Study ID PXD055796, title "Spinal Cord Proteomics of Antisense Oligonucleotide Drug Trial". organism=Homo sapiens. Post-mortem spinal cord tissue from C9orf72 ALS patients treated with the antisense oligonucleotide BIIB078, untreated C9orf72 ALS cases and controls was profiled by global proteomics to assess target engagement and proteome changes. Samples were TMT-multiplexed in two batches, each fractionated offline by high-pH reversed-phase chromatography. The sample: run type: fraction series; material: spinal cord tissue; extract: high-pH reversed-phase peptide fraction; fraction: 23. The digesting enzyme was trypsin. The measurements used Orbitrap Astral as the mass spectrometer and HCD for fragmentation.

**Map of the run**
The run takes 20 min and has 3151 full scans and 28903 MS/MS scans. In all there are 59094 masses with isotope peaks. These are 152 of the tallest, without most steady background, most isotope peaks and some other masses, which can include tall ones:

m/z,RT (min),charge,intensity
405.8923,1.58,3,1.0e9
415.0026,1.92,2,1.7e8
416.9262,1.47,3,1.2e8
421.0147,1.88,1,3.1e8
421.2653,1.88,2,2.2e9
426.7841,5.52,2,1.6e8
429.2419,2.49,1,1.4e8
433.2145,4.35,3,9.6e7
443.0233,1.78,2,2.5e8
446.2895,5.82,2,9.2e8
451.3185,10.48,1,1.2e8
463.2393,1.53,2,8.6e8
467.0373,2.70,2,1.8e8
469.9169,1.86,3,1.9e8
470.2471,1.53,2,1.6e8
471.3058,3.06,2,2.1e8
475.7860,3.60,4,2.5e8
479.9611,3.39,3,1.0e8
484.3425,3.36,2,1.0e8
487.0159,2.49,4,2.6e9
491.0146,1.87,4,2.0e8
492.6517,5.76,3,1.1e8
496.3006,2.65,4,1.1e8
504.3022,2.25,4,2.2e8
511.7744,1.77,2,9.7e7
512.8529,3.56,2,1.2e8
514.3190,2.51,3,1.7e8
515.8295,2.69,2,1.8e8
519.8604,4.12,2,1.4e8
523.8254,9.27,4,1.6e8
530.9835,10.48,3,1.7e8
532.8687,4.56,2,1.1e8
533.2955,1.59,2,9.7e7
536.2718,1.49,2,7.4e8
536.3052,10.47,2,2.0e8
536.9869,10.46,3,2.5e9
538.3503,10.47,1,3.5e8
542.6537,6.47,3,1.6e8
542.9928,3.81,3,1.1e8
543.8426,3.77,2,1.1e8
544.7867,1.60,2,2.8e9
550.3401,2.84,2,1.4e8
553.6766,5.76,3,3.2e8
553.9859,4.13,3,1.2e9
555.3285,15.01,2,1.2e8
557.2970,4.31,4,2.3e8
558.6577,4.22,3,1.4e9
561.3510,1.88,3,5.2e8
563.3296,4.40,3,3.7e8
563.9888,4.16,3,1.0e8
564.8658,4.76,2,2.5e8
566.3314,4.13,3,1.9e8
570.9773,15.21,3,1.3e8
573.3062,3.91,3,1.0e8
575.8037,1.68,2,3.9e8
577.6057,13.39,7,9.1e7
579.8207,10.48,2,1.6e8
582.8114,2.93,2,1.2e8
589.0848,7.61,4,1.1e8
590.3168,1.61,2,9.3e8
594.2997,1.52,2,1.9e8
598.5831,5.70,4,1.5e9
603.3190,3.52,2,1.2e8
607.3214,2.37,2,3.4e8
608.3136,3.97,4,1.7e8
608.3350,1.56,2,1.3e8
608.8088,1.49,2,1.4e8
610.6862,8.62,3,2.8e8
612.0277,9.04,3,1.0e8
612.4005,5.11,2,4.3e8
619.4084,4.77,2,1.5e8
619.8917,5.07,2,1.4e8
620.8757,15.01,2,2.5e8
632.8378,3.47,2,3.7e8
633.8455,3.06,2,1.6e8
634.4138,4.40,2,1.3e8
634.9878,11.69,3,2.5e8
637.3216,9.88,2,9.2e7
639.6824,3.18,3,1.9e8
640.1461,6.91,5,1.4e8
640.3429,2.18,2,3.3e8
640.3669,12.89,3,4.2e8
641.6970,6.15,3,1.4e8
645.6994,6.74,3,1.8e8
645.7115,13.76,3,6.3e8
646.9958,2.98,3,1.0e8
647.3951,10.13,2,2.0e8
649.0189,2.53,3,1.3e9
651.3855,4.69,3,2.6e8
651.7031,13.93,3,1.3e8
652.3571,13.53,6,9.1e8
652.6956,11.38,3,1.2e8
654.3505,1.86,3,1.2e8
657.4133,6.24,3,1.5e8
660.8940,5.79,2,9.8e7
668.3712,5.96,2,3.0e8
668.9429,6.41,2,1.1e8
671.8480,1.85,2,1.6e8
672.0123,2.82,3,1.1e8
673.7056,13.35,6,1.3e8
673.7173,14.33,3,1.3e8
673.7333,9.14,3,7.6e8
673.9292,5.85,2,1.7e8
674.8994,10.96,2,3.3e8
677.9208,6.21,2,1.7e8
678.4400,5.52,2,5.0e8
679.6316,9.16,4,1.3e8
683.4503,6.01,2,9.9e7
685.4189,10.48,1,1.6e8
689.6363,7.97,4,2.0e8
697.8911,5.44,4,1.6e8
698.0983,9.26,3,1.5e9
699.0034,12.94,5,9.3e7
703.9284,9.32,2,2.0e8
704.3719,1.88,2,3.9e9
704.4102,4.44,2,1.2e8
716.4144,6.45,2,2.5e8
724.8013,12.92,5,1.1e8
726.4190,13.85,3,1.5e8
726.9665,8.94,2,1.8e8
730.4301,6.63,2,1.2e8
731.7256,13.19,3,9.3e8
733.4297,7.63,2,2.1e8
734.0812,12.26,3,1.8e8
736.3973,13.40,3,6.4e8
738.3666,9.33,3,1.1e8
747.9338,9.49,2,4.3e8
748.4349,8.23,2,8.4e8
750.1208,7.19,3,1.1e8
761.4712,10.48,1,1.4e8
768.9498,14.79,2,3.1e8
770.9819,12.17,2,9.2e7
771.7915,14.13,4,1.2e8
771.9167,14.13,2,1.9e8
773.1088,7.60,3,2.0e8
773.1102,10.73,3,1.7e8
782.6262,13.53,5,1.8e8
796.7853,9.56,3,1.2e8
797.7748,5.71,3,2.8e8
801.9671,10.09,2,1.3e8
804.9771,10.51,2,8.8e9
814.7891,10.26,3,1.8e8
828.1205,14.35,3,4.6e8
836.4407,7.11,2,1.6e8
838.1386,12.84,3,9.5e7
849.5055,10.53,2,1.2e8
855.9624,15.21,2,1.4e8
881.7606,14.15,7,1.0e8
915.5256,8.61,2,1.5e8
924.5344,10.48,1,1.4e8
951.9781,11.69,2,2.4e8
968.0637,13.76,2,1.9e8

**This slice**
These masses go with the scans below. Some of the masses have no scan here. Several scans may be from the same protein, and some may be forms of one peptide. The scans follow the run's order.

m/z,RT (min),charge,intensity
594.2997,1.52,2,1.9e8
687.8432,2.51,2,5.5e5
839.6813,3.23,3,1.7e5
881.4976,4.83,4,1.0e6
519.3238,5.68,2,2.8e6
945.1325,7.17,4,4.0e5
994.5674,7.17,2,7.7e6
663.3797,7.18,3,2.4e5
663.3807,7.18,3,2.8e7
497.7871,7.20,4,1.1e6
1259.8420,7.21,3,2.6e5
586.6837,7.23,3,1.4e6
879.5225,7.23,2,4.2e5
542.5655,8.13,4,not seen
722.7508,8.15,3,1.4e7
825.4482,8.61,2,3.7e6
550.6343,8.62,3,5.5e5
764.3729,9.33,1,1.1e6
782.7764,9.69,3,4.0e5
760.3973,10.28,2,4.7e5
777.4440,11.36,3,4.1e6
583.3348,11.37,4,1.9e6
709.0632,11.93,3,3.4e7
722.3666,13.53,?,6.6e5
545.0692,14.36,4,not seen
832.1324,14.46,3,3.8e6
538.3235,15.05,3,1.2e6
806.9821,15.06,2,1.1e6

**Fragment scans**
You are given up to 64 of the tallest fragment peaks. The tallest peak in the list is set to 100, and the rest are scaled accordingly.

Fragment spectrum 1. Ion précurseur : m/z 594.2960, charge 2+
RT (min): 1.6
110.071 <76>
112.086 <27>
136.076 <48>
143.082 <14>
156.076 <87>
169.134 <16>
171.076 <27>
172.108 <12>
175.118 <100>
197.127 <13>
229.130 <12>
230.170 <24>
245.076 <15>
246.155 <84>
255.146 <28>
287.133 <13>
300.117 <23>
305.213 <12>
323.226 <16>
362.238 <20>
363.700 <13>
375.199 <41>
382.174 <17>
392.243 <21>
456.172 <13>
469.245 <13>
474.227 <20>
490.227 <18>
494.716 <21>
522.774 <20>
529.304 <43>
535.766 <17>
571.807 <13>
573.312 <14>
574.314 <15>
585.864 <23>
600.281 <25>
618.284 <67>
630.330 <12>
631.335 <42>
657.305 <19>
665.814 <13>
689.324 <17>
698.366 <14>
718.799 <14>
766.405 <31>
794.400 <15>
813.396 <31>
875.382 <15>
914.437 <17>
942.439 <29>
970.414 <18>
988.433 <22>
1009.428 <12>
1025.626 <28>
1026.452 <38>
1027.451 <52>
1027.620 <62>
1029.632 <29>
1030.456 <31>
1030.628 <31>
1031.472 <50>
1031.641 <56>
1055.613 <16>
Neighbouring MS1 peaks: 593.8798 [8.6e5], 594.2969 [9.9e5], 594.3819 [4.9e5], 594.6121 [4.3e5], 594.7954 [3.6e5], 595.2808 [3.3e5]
Putative peptide: [+304.2071]-YTEDEAR (confidence 0.95)
From: Acylphosphatase-2 (ACYP2, P14621)
Explained peaks:
* 112.086 = imm R-NH3
* 136.076 = imm Y
* 175.118 = y1
* 229.130 = y2-NH3
* 246.155 = y2
* 305.213 = tag ion
* 375.199 = y3
* 490.227 = y4
* 698.366 = b3
* 813.396 = b4
* 942.439 = b5

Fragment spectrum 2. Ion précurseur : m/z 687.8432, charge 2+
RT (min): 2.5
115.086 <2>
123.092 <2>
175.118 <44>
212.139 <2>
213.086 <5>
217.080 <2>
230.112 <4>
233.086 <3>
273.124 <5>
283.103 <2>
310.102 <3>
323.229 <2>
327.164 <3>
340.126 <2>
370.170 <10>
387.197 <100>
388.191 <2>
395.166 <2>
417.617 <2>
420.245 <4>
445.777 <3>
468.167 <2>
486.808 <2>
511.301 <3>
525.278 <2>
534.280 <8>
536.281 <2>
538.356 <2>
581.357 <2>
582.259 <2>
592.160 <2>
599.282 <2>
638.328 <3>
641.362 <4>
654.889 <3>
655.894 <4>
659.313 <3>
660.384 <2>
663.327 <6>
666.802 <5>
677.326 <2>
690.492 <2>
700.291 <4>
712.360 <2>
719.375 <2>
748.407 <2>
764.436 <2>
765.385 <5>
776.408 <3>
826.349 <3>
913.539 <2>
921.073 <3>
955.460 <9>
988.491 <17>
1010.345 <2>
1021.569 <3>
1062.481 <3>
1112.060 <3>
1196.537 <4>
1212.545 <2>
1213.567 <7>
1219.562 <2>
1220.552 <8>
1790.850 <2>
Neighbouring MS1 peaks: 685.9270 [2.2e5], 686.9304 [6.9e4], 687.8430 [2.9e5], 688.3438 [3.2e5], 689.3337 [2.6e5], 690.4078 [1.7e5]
Putative peptide: [+304.2071]-DGGELPDPDR (confidence 0.99)
From: Cell adhesion molecule 2 (CADM2, Q8N3J6)
Explained peaks:
* 175.118 = y1
* 213.086 = internal-PD
* 370.170 = y3-NH3
* 387.197 = y3
* 420.245 = b1
* 534.280 = b3
* 582.259 = y5-NH3
* 599.282 = y5
* 663.327 = b4
* 712.360 = y6
* 776.408 = b5
* 955.460 = y9
* 988.491 = b7

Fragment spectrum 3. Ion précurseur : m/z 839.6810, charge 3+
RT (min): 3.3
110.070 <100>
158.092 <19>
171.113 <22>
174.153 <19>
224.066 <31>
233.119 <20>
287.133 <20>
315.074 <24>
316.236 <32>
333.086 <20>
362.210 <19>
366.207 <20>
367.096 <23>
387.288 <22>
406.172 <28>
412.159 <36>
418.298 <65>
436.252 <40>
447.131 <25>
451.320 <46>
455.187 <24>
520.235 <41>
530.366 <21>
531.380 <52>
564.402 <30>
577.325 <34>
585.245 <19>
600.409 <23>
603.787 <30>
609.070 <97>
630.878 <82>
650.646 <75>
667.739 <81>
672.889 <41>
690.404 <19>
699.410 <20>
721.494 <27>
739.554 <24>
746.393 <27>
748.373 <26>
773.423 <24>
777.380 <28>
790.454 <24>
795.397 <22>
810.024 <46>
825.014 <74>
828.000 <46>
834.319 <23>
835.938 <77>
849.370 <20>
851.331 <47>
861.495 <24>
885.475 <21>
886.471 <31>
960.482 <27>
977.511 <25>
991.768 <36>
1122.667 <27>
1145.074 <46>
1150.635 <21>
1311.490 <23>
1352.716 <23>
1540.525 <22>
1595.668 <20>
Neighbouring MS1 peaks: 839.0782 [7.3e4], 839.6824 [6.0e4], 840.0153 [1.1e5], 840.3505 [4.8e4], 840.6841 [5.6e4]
Putative peptide: [+304.2071]-LLC[+57.0215]NGDNDC[+57.0215]GDQSDEANC[+57.0215]R (confidence 0.90)
From: Complement component C8 beta chain (C8B, P07358)
Explained peaks:
* 158.092 = y1-NH3
* 418.298 = b1
* 520.235 = y4
* 531.380 = b2
* 834.319 = y7-NH3
* 851.331 = y7
* 960.482 = b6-NH3
* 977.511 = b6
* 1311.490 = y11
* 1540.525 = y13

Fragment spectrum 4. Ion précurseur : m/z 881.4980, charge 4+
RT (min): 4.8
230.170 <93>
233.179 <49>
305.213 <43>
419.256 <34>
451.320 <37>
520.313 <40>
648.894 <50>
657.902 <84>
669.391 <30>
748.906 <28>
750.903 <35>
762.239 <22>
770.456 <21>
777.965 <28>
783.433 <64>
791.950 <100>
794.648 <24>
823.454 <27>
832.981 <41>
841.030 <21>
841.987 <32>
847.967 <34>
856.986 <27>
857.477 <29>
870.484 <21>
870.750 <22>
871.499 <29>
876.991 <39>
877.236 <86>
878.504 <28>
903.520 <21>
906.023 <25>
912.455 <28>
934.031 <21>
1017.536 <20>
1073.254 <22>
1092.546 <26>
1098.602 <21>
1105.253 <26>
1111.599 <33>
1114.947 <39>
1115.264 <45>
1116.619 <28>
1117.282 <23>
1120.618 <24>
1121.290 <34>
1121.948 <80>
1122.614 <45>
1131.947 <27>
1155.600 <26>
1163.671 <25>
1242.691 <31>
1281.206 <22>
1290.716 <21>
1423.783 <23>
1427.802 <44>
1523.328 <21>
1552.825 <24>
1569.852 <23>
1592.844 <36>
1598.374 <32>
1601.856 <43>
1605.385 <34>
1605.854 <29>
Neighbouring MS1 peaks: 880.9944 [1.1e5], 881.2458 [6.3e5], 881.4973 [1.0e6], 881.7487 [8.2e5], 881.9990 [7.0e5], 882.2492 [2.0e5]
Putative peptide: [+304.2071]-NTSK[+304.2071]GTVTGQVQGPEDK[+304.2071]VNSMK[+304.2071] isolated at M+1 (confidence 0.90)
From: Acylphosphatase-2 (ACYP2, P14621)
Explained peaks:
* 305.213 = tag ion
* 419.256 = b1
* 451.320 = y1
* 520.313 = b2
* 648.894 = b7++
* 657.902 = y6++
* 669.391 = y3
* 783.433 = y4
* 791.950 = b10++
* 832.981 = b11-NH3++
* 847.967 = y10-H2O++
* 856.986 = y10++
* 876.991 = p-NH3++++
* 877.236 = p-NH3++++ iso1
* 934.031 = b13++

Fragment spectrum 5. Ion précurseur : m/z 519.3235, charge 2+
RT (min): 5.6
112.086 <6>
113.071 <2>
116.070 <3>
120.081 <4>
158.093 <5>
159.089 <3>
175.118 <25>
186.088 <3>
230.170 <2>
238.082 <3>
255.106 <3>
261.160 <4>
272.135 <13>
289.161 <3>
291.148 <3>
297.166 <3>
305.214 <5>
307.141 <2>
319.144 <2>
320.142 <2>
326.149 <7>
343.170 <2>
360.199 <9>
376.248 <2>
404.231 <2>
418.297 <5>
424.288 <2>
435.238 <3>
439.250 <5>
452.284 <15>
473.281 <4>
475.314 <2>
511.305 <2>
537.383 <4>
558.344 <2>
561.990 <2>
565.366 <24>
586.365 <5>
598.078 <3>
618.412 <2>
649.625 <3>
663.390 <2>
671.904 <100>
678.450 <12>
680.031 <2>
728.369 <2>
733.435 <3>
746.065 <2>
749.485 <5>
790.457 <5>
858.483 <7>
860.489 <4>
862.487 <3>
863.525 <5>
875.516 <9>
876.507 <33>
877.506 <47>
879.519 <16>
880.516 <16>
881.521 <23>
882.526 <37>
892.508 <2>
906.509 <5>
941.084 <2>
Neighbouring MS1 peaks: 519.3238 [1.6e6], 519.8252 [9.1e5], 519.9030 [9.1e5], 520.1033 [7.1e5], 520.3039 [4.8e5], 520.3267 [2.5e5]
Putative peptide: [+304.2071]-FLLAGGR (confidence 0.98)
From: Tuberin (TSC2, P49815)
Explained peaks:
* 112.086 = imm R-NH3
* 120.081 = imm F
* 158.093 = y1-NH3
* 175.118 = y1
* 186.088 = internal-AGG
* 272.135 = y3-NH3
* 289.161 = y3
* 305.214 = tag ion
* 343.170 = y4-NH3
* 360.199 = y4
* 424.288 = a1
* 452.284 = b1
* 473.281 = y5
* 565.366 = b2
* 586.365 = y6
* 678.450 = b3
* 749.485 = b4
* 863.525 = b6

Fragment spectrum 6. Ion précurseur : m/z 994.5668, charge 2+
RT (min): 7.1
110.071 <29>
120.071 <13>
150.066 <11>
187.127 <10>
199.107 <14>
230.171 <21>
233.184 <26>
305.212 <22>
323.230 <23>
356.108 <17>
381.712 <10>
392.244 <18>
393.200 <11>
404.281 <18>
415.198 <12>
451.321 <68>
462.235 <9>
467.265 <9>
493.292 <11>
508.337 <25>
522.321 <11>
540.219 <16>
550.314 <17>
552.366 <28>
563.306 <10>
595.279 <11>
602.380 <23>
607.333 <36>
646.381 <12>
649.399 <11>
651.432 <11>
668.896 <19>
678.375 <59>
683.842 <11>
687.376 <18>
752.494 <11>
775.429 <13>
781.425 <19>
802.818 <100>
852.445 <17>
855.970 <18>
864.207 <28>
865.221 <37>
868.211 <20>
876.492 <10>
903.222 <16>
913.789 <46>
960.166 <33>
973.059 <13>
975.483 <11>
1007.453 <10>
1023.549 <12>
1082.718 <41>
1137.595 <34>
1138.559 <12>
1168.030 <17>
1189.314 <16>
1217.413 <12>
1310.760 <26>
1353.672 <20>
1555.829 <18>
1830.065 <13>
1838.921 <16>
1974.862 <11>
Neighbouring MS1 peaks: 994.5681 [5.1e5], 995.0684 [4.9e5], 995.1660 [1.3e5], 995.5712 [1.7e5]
Putative peptide: [+304.2071]-STGGAPTFNVTVTK[+304.2071] (confidence 0.99)
From: Profilin-1 (PFN1, P07737)
Explained peaks:
* 305.212 = tag ion
* 392.244 = b1
* 451.321 = y1
* 462.235 = internal-TFNV
* 493.292 = b2
* 522.321 = a3
* 550.314 = b3
* 552.366 = y2
* 607.333 = b4
* 651.432 = y3
* 678.375 = b5
* 752.494 = y4
* 775.429 = b6
* 1023.549 = b8
* 1137.595 = b9
* 1310.760 = y9

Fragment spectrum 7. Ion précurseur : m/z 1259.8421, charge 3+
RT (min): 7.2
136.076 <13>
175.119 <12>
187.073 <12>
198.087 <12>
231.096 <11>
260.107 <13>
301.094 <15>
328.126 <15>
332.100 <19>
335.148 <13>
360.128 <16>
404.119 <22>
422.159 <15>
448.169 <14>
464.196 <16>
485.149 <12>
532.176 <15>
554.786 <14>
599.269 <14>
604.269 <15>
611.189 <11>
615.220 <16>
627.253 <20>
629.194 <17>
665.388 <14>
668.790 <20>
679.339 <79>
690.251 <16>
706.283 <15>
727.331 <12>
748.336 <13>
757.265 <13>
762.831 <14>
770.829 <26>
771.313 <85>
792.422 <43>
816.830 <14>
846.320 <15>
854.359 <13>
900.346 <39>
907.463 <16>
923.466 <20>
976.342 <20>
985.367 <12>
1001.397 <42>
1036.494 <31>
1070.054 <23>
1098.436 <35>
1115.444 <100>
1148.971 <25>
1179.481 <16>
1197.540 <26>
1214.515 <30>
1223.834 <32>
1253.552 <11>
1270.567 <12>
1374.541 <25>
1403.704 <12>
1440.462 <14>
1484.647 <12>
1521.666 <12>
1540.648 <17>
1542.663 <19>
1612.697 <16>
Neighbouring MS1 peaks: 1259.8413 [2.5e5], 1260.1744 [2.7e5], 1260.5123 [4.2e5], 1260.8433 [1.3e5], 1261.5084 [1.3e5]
Putative peptide: [+304.2071]-C[+57.0215]VDIDEC[+57.0215]GTEGANC[+57.0215]GADQFC[+57.0215]VNTEGSYEC[+57.0215]R (confidence 0.99)
From: Protein disulfide isomerase CRELD1 (CRELD1, Q96HD1)
Explained peaks:
* 136.076 = imm Y
* 175.119 = y1
* 187.073 = internal-EG
* 231.096 = internal-TE
* 260.107 = internal-C[+57.0215]V
* 332.100 = internal-NC[+57.0215]G
* 335.148 = y2
* 464.196 = y3
* 627.253 = y4
* 679.339 = b3
* 771.313 = y6
* 792.422 = b4
* 816.830 = y13-NH3++
* 900.346 = y7
* 907.463 = b5
* 1001.397 = y8
* 1036.494 = b6
* 1098.436 = y9-NH3
* 1115.444 = y9
* 1214.515 = y10
* 1253.552 = b8
* 1374.541 = y11
* 1540.648 = b11

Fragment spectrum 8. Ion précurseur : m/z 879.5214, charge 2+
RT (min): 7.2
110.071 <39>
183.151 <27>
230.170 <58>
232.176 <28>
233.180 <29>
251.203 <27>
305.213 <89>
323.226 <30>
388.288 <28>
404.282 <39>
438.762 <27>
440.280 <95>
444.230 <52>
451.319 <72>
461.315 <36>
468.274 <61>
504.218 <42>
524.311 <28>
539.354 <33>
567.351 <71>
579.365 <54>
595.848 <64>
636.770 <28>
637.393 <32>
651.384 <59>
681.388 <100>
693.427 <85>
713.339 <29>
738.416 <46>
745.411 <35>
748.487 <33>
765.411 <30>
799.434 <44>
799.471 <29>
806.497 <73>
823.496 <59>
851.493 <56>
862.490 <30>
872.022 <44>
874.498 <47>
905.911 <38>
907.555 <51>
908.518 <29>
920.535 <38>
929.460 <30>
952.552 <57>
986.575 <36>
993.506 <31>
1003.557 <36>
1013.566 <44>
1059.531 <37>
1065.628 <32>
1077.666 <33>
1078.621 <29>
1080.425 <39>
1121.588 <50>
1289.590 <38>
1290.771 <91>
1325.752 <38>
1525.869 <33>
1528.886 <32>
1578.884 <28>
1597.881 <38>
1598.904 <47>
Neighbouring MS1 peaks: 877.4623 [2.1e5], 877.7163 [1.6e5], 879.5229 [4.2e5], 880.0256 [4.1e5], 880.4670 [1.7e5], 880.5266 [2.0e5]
Putative peptide: [+304.2071]-YVNGLTLGGQK[+304.2071] (confidence 0.99)
From: Profilin-1 (PFN1, P07737)
Explained peaks:
* 305.213 = tag ion
* 440.280 = a1
* 451.319 = y1
* 468.274 = b1
* 539.354 = a2
* 567.351 = b2
* 681.388 = b3
* 693.427 = y4
* 738.416 = b4
* 806.497 = y5
* 823.496 = a5
* 851.493 = b5
* 907.555 = y6
* 952.552 = b6
* 1065.628 = b7
* 1077.666 = y8
* 1290.771 = y10

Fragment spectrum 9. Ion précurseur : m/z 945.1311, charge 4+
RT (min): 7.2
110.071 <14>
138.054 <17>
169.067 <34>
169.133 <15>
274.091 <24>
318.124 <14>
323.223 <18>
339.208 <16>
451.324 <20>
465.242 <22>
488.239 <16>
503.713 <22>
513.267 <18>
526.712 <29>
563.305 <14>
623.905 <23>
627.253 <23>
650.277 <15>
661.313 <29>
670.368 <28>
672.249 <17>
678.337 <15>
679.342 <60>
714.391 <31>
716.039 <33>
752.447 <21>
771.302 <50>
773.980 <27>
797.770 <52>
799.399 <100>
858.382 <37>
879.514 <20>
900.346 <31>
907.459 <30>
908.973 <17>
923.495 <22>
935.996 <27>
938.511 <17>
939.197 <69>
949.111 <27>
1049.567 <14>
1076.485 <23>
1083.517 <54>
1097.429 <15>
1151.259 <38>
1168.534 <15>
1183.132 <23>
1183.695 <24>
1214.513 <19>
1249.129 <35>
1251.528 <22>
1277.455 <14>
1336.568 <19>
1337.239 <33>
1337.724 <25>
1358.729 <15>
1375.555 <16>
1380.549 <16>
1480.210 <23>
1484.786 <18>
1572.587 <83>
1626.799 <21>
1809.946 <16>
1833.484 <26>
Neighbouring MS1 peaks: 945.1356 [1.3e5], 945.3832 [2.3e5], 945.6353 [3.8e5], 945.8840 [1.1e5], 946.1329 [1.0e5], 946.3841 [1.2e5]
Same neutral mass as scan 7, in a different charge state and at about the same time. The peaks in common include that scan's b3, b5, y4, y6, y7 and y10.
Putative peptide: [+304.2071]-C[+57.0215]VDIDEC[+57.0215]GTEGANC[+57.0215]GADQFC[+57.0215]VNTEGSYEC[+57.0215]R (confidence 0.60) or other (confidence 0.40)
From: Protein disulfide isomerase CRELD1 (CRELD1, Q96HD1), if the peptide is right
Explained peaks:
* 318.124 = y2-NH3
* 465.242 = b1
* 627.253 = y4
* 679.342 = b3
* 771.302 = y6
* 900.346 = y7
* 907.459 = b5
* 1097.429 = y9-H2O
* 1214.513 = y10
* 1336.568 = b9-H2O

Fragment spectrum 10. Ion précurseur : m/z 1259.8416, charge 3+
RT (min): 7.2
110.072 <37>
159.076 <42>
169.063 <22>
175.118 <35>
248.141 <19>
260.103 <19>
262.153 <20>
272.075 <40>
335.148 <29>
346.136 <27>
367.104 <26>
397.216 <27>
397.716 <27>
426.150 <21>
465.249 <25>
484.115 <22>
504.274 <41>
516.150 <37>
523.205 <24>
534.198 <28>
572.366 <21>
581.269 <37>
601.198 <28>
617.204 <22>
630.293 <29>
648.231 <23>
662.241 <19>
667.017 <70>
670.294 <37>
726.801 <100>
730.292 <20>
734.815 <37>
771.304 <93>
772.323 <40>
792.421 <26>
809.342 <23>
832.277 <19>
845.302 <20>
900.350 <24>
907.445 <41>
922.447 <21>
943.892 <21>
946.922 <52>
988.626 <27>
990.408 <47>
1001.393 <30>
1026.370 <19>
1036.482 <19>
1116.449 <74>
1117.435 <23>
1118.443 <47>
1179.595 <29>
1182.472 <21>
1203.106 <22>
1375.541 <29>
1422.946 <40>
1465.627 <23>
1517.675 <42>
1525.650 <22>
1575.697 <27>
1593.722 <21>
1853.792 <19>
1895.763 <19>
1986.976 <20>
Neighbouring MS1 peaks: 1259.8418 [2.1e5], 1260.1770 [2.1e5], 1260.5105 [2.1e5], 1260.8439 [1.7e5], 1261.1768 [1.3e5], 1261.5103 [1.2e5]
The same precursor as scan 7 and at about the same time. The peaks in common include scan 7's b4, b5, b6, y1, y2, y6, y7 and y8.
Putative peptide: [+304.2071]-C[+57.0215]VDIDEC[+57.0215]GTEGANC[+57.0215]GADQFC[+57.0215]VNTEGSYEC[+57.0215]R (confidence 0.90)
From: Protein disulfide isomerase CRELD1 (CRELD1, Q96HD1)
Explained peaks:
* 175.118 = y1
* 335.148 = y2
* 771.304 = y6
* 792.421 = b4
* 900.350 = y7
* 907.445 = b5
* 1001.393 = y8
* 1036.482 = b6
* 1465.627 = b10-H2O

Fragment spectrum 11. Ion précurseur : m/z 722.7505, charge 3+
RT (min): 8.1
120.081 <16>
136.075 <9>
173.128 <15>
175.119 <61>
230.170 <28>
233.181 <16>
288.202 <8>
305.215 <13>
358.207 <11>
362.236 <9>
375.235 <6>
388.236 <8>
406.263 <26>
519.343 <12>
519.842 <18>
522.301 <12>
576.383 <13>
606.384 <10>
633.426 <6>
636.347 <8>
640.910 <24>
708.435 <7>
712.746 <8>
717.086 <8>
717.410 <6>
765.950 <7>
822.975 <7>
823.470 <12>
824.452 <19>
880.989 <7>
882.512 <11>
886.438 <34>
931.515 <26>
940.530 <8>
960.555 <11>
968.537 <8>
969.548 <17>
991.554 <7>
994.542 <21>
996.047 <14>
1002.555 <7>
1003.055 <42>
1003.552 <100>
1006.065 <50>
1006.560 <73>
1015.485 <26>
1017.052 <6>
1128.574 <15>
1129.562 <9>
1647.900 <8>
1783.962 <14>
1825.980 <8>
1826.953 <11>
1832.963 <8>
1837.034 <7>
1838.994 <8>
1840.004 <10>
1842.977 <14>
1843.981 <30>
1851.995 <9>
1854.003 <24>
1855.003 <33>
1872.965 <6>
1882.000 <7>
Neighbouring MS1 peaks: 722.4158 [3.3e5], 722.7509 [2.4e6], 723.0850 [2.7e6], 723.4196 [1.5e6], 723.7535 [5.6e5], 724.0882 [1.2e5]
Putative peptide: [+304.2071]-TISK[+304.2071]LEYSNFSIR (confidence 0.99)
From: Acylphosphatase-2 (ACYP2, P14621)
Explained peaks:
* 120.081 = imm F
* 136.075 = imm Y
* 175.119 = y1
* 288.202 = y2
* 305.215 = tag ion
* 358.207 = y3-NH3
* 375.235 = y3
* 406.263 = b1
* 519.343 = b2
* 519.842 = b4++
* 522.301 = y4
* 576.383 = b5++
* 606.384 = b3
* 633.426 = internal-ISK[+304.2071]
* 636.347 = y5
* 640.910 = b6++
* 717.086 = p-NH3+++
* 765.950 = b8++
* 822.975 = b9++
* 823.470 = b9++ iso1
* 824.452 = y11++
* 880.989 = y12++
* 886.438 = y7
* 931.515 = b11-NH3++
* 1015.485 = y8
* 1128.574 = y9
* 1647.900 = y11

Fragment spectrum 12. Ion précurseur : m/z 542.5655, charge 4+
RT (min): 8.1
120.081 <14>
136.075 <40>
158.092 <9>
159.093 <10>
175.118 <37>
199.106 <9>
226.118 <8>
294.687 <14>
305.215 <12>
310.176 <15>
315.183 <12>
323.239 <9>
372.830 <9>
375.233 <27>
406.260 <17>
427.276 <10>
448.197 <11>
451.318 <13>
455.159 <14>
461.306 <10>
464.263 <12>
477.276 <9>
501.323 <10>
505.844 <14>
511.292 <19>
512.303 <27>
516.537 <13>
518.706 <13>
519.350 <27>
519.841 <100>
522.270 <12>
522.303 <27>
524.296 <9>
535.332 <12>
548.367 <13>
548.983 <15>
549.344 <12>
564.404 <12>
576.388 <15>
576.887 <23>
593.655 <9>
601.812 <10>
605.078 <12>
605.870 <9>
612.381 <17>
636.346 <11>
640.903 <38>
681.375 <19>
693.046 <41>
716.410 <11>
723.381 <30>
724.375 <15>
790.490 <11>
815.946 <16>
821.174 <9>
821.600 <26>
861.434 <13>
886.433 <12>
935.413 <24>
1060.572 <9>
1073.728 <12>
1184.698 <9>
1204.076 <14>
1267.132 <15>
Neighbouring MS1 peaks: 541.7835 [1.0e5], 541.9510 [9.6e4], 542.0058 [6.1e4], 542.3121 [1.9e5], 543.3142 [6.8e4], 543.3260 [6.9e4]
Putative peptide: [+304.2071]-TISK[+304.2071]LEYSNFSIR isolated at M+1 (confidence 0.99)
From: Acylphosphatase-2 (ACYP2, P14621)
Explained peaks:
* 120.081 = imm F
* 136.075 = imm Y
* 158.092 = y1-NH3
* 175.118 = y1
* 305.215 = tag ion
* 375.233 = y3
* 406.260 = b1
* 519.350 = b2
* 519.841 = b4++
* 522.303 = y4
* 576.388 = b5++
* 576.887 = b5++ iso1
* 636.346 = y5
* 640.903 = b6++
* 723.381 = y6
* 815.946 = y11-NH3++
* 886.433 = y7

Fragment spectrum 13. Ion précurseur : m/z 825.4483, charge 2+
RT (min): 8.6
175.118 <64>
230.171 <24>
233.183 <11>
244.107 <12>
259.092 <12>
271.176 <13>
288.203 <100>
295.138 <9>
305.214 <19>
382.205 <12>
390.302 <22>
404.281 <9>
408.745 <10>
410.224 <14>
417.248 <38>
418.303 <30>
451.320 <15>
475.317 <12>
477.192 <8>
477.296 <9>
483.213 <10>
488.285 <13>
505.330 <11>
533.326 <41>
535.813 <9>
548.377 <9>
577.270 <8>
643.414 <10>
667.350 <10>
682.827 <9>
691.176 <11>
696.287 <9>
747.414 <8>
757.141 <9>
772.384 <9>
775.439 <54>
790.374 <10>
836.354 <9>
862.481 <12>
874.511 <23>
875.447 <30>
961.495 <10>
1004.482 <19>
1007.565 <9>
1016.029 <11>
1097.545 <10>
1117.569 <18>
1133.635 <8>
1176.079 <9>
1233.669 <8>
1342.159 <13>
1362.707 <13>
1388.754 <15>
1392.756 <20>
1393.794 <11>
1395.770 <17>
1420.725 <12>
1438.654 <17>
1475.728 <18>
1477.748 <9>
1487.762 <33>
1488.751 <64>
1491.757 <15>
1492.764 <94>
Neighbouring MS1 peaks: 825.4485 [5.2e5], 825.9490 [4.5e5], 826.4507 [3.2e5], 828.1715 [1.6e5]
Putative peptide: [+304.2071]-IDLEVFEMPPR (confidence 0.99)
From: Isoform 6 of Titin (TTN, Q8WZ42-6)
Explained peaks:
* 175.118 = y1
* 305.214 = tag ion
* 390.302 = a1
* 418.303 = b1
* 505.330 = a2
* 533.326 = b2
* 775.439 = b4
* 874.511 = b5
* 875.447 = y7
* 1004.482 = y8
* 1117.569 = y9

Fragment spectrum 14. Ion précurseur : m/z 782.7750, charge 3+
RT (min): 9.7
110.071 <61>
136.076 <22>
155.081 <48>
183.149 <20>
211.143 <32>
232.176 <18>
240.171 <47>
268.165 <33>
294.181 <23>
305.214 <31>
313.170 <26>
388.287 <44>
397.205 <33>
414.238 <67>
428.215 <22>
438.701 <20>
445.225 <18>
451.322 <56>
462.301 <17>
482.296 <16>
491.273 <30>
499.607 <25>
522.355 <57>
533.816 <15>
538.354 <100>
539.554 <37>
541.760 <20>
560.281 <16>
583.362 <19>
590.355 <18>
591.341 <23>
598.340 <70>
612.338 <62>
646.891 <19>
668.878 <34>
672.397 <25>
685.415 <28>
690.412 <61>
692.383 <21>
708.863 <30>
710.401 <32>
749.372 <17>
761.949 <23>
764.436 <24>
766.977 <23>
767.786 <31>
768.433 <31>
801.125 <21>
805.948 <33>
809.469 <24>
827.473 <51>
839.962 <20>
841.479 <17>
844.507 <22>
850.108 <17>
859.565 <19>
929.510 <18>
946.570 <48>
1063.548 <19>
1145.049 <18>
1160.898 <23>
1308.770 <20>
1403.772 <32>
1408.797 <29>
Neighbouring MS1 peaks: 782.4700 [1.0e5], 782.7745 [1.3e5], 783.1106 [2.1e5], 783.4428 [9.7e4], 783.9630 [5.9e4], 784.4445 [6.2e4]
Putative peptide: [+304.2071]-NATVHPGLELPLM[+15.9949]MAK[+304.2071] (confidence 0.50) or [+304.2071]-NATVHPGLELPLMM[+15.9949]AK[+304.2071] (confidence 0.45)
The site of the modification is ambiguous.
From: Phosphoribosyl pyrophosphate synthase-associated protein 1 (PRPSAP1, Q14558)
Explained peaks (top candidate):
* 110.071 = imm H
* 268.165 = internal-PGL
* 305.214 = tag ion
* 397.205 = internal-PGLE
* 414.238 = b5++
* 451.322 = y1
* 462.301 = a2
* 491.273 = b7++
* 522.355 = y2
* 591.341 = b3
* 612.338 = b9++
* 668.878 = b10++
* 672.397 = b4-H2O
* 690.412 = b4
* 827.473 = b5
* 946.570 = y6-CH4SO

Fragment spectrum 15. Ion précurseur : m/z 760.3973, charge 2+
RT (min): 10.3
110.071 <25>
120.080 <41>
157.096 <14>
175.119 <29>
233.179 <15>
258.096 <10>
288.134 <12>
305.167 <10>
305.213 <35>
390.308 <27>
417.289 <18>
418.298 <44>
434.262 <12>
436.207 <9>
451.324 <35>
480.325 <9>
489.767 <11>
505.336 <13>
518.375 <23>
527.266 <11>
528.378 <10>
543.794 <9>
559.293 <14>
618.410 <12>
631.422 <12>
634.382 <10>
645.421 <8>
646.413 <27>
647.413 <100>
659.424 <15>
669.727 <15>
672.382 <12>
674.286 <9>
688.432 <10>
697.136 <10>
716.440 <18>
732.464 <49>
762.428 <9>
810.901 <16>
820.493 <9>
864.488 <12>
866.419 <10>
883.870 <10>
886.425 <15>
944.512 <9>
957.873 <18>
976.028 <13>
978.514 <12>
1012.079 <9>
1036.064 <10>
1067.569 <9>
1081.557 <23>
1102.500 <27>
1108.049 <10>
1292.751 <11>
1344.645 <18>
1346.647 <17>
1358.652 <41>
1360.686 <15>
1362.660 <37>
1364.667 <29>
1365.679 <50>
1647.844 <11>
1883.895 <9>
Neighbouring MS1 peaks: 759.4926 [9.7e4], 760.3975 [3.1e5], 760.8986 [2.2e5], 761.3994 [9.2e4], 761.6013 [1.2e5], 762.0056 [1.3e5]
Putative peptide: [+304.2071]-ISEQFSAMFR (confidence 0.99)
From: Tubulin beta-6 chain (TUBB6, Q9BUF5)
Explained peaks:
* 120.080 = imm F
* 175.119 = y1
* 305.213 = tag ion
* 390.308 = a1
* 418.298 = b1
* 505.336 = b2
* 762.428 = b4
* 886.425 = y7
* 978.514 = b6-H2O
* 1067.569 = b7
* 1102.500 = y9

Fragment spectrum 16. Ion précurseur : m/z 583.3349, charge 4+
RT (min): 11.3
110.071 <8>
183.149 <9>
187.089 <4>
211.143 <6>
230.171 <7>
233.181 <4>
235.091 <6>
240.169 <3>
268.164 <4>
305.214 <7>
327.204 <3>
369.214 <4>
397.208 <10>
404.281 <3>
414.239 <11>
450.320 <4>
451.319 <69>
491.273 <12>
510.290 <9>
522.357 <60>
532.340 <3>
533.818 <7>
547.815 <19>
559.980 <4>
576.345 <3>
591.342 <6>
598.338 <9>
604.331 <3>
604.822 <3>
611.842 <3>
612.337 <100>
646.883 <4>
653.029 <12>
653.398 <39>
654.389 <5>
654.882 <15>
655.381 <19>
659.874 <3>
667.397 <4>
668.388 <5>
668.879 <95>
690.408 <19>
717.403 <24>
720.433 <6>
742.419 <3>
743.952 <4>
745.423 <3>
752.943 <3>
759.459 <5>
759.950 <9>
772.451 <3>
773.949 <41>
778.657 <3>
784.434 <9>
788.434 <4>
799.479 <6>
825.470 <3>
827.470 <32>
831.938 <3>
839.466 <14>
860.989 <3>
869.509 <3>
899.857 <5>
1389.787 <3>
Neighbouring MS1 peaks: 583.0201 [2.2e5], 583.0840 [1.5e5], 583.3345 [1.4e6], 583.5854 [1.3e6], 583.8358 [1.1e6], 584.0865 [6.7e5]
Putative peptide: [+304.2071]-NATVHPGLELPLMMAK[+304.2071] (confidence 0.99)
From: Phosphoribosyl pyrophosphate synthase-associated protein 1 (PRPSAP1, Q14558)
Explained peaks:
* 110.071 = imm H
* 183.149 = internal-LP-CO
* 211.143 = internal-LP
* 268.164 = internal-PGL
* 305.214 = tag ion
* 327.204 = y3++
* 397.208 = internal-PGLE
* 414.239 = b5++
* 451.319 = y1
* 491.273 = b7++
* 510.290 = internal-PGLEL
* 522.357 = y2
* 547.815 = b8++
* 591.342 = b3
* 612.337 = b9++
* 653.398 = y3
* 659.874 = b10-H2O++
* 668.879 = b10++
* 690.408 = b4
* 717.403 = b11++
* 773.949 = b12++
* 784.434 = y4
* 827.470 = b5
* 839.466 = b13++
* 1389.787 = y10-NH3

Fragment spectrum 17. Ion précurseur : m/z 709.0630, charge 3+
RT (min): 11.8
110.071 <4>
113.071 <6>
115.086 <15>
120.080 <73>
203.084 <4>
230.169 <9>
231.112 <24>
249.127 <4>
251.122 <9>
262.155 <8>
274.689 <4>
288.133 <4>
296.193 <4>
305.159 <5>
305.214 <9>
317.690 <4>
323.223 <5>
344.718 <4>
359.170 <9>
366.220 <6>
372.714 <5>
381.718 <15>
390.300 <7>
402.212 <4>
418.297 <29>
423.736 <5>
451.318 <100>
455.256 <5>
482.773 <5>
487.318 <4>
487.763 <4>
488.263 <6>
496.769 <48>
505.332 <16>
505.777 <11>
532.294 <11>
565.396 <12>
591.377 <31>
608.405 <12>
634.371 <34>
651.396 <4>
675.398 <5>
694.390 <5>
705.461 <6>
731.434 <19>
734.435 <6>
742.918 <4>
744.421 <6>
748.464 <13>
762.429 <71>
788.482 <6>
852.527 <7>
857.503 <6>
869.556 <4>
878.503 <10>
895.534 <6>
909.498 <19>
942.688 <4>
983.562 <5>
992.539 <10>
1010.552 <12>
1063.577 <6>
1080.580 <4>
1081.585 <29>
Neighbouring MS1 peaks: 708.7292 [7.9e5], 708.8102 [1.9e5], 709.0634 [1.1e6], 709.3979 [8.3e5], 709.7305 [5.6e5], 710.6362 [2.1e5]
Putative peptide: [+304.2071]-ISEQFSAM[+15.9949]FRRK[+304.2071] isolated at M+1 (confidence 0.90)
From: Tubulin beta-6 chain (TUBB6, Q9BUF5)
Explained peaks:
* 120.080 = imm F
* 305.214 = tag ion
* 390.300 = a1
* 418.297 = b1
* 451.318 = y1
* 487.318 = b2-H2O
* 505.332 = b2
* 634.371 = b3
* 734.435 = a4
* 744.421 = b4-H2O
* 762.429 = b4
* 909.498 = b5

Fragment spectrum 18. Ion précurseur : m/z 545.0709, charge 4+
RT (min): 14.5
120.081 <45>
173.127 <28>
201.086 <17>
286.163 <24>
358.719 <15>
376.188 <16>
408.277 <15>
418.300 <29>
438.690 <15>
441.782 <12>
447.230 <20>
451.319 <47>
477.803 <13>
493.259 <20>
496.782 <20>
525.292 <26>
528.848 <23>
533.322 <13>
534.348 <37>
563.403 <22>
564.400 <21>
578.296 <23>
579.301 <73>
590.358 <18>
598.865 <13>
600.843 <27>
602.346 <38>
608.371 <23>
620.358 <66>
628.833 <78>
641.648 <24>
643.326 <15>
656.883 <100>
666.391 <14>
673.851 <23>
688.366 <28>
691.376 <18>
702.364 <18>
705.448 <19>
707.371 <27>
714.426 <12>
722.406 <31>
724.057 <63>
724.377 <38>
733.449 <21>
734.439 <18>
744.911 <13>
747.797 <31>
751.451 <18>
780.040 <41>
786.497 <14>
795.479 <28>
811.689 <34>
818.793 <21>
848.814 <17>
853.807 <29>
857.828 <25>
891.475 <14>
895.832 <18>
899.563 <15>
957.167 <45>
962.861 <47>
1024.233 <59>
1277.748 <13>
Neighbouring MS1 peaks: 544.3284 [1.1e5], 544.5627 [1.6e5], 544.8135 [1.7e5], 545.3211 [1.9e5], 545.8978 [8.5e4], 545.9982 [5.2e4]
Putative peptide: [+304.2071]-LC[+57.0215]EVVDHVFPLLK[+304.2071] (confidence 0.99)
From: Phosphatidate phosphatase LPIN1 (LPIN1, Q14693)
Explained peaks:
* 120.081 = imm F
* 418.300 = b1
* 451.319 = y1
* 564.400 = y2
* 579.301 = b7++
* 628.833 = b8++
* 702.364 = b9++
* 707.371 = b3

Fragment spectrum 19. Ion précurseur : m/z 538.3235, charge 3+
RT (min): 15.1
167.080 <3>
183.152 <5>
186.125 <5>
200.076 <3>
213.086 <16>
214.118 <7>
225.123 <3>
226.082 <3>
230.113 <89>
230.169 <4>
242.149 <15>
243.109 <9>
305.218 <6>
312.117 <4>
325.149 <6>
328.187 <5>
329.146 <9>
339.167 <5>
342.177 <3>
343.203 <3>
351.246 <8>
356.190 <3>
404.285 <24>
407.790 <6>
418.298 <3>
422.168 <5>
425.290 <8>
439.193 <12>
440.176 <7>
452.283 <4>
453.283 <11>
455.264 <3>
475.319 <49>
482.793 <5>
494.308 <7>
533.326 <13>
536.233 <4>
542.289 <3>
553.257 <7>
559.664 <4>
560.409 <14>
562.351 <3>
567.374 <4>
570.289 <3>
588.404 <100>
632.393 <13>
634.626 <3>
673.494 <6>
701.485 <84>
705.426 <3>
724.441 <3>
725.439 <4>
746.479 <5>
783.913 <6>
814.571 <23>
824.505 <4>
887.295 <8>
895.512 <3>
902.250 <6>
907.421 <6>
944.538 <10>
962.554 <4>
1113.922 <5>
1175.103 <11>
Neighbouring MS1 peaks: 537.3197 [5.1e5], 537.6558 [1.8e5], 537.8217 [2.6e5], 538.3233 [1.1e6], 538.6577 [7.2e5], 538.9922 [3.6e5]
Putative peptide: [+304.2071]-VALILQNVDLPN (confidence 0.99)
From: 1,4-alpha-glucan-branching enzyme (GBE1, Q04446)
Explained peaks:
* 186.125 = internal-NV-CO
* 213.086 = y2-NH3
* 214.118 = internal-NV
* 230.113 = y2
* 242.149 = internal-LQ
* 243.109 = internal-QN
* 328.187 = internal-VDL
* 329.146 = internal-NVD
* 342.177 = internal-QNV
* 356.190 = internal-LQN
* 404.285 = b1
* 475.319 = b2
* 560.409 = a3
* 588.404 = b3
* 673.494 = a4
* 701.485 = b4
* 814.571 = b5

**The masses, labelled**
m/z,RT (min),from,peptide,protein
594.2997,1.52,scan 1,[+304.2071]-YTEDEAR,ACYP2
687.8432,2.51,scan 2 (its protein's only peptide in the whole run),[+304.2071]-DGGELPDPDR,CADM2 (rests on one peptide)
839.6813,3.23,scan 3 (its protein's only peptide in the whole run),[+304.2071]-LLC[+57.0215]NGDNDC[+57.0215]GDQSDEANC[+57.0215]R,C8B (rests on one peptide)
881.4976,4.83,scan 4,[+304.2071]-NTSK[+304.2071]GTVTGQVQGPEDK[+304.2071]VNSMK[+304.2071] isolated at M+1,ACYP2
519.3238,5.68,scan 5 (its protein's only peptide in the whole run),[+304.2071]-FLLAGGR,TSC2 (rests on one peptide)
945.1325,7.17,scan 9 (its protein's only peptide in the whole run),[+304.2071]-C[+57.0215]VDIDEC[+57.0215]GTEGANC[+57.0215]GADQFC[+57.0215]VNTEGSYEC[+57.0215]R (uncertain),"CRELD1, if the peptide is right (rests on one peptide)"
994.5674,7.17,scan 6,[+304.2071]-STGGAPTFNVTVTK[+304.2071],PFN1
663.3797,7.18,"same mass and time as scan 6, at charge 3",[+304.2071]-STGGAPTFNVTVTK[+304.2071],PFN1
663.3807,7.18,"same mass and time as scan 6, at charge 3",[+304.2071]-STGGAPTFNVTVTK[+304.2071],PFN1
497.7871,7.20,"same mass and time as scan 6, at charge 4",[+304.2071]-STGGAPTFNVTVTK[+304.2071],PFN1
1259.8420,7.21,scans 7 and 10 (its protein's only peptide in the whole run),[+304.2071]-C[+57.0215]VDIDEC[+57.0215]GTEGANC[+57.0215]GADQFC[+57.0215]VNTEGSYEC[+57.0215]R,CRELD1 (rests on one peptide)
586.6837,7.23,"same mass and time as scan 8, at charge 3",[+304.2071]-YVNGLTLGGQK[+304.2071],PFN1
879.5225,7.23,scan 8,[+304.2071]-YVNGLTLGGQK[+304.2071],PFN1
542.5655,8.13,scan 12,[+304.2071]-TISK[+304.2071]LEYSNFSIR isolated at M+1,ACYP2
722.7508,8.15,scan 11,[+304.2071]-TISK[+304.2071]LEYSNFSIR,ACYP2
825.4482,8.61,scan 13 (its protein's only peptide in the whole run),[+304.2071]-IDLEVFEMPPR,TTN (rests on one peptide)
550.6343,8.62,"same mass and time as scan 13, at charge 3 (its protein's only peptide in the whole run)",[+304.2071]-IDLEVFEMPPR,TTN (rests on one peptide)
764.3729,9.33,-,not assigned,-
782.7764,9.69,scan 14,[+304.2071]-NATVHPGLELPLM[+15.9949]MAK[+304.2071] (site uncertain),PRPSAP1
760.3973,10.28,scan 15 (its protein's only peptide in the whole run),[+304.2071]-ISEQFSAMFR,TUBB6 (rests on one peptide)
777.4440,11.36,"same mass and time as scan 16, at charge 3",[+304.2071]-NATVHPGLELPLMMAK[+304.2071],PRPSAP1
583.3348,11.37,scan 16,[+304.2071]-NATVHPGLELPLMMAK[+304.2071],PRPSAP1
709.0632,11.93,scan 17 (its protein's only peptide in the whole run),[+304.2071]-ISEQFSAM[+15.9949]FRRK[+304.2071] isolated at M+1,TUBB6 (rests on one peptide)
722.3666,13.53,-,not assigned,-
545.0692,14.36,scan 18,[+304.2071]-LC[+57.0215]EVVDHVFPLLK[+304.2071],LPIN1
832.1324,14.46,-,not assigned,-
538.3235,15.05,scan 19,[+304.2071]-VALILQNVDLPN,GBE1
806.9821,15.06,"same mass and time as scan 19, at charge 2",[+304.2071]-VALILQNVDLPN,GBE1

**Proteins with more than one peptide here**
- Scans 1, 4, 11 and 12: 3 peptides of Acylphosphatase-2 (ACYP2, P14621). These scans cover residues 26-32, 42-63 and 86-98 of its 99 residues.
- Scans 6 and 8: 2 peptides of Profilin-1 (PFN1, P07737). These scans cover residues 60-70 and 92-105 of its 140 residues.
- Scans 15 and 17: 2 peptides of Tubulin beta-6 chain (TUBB6, Q9BUF5). These scans cover residues 381-392 of its 446 residues.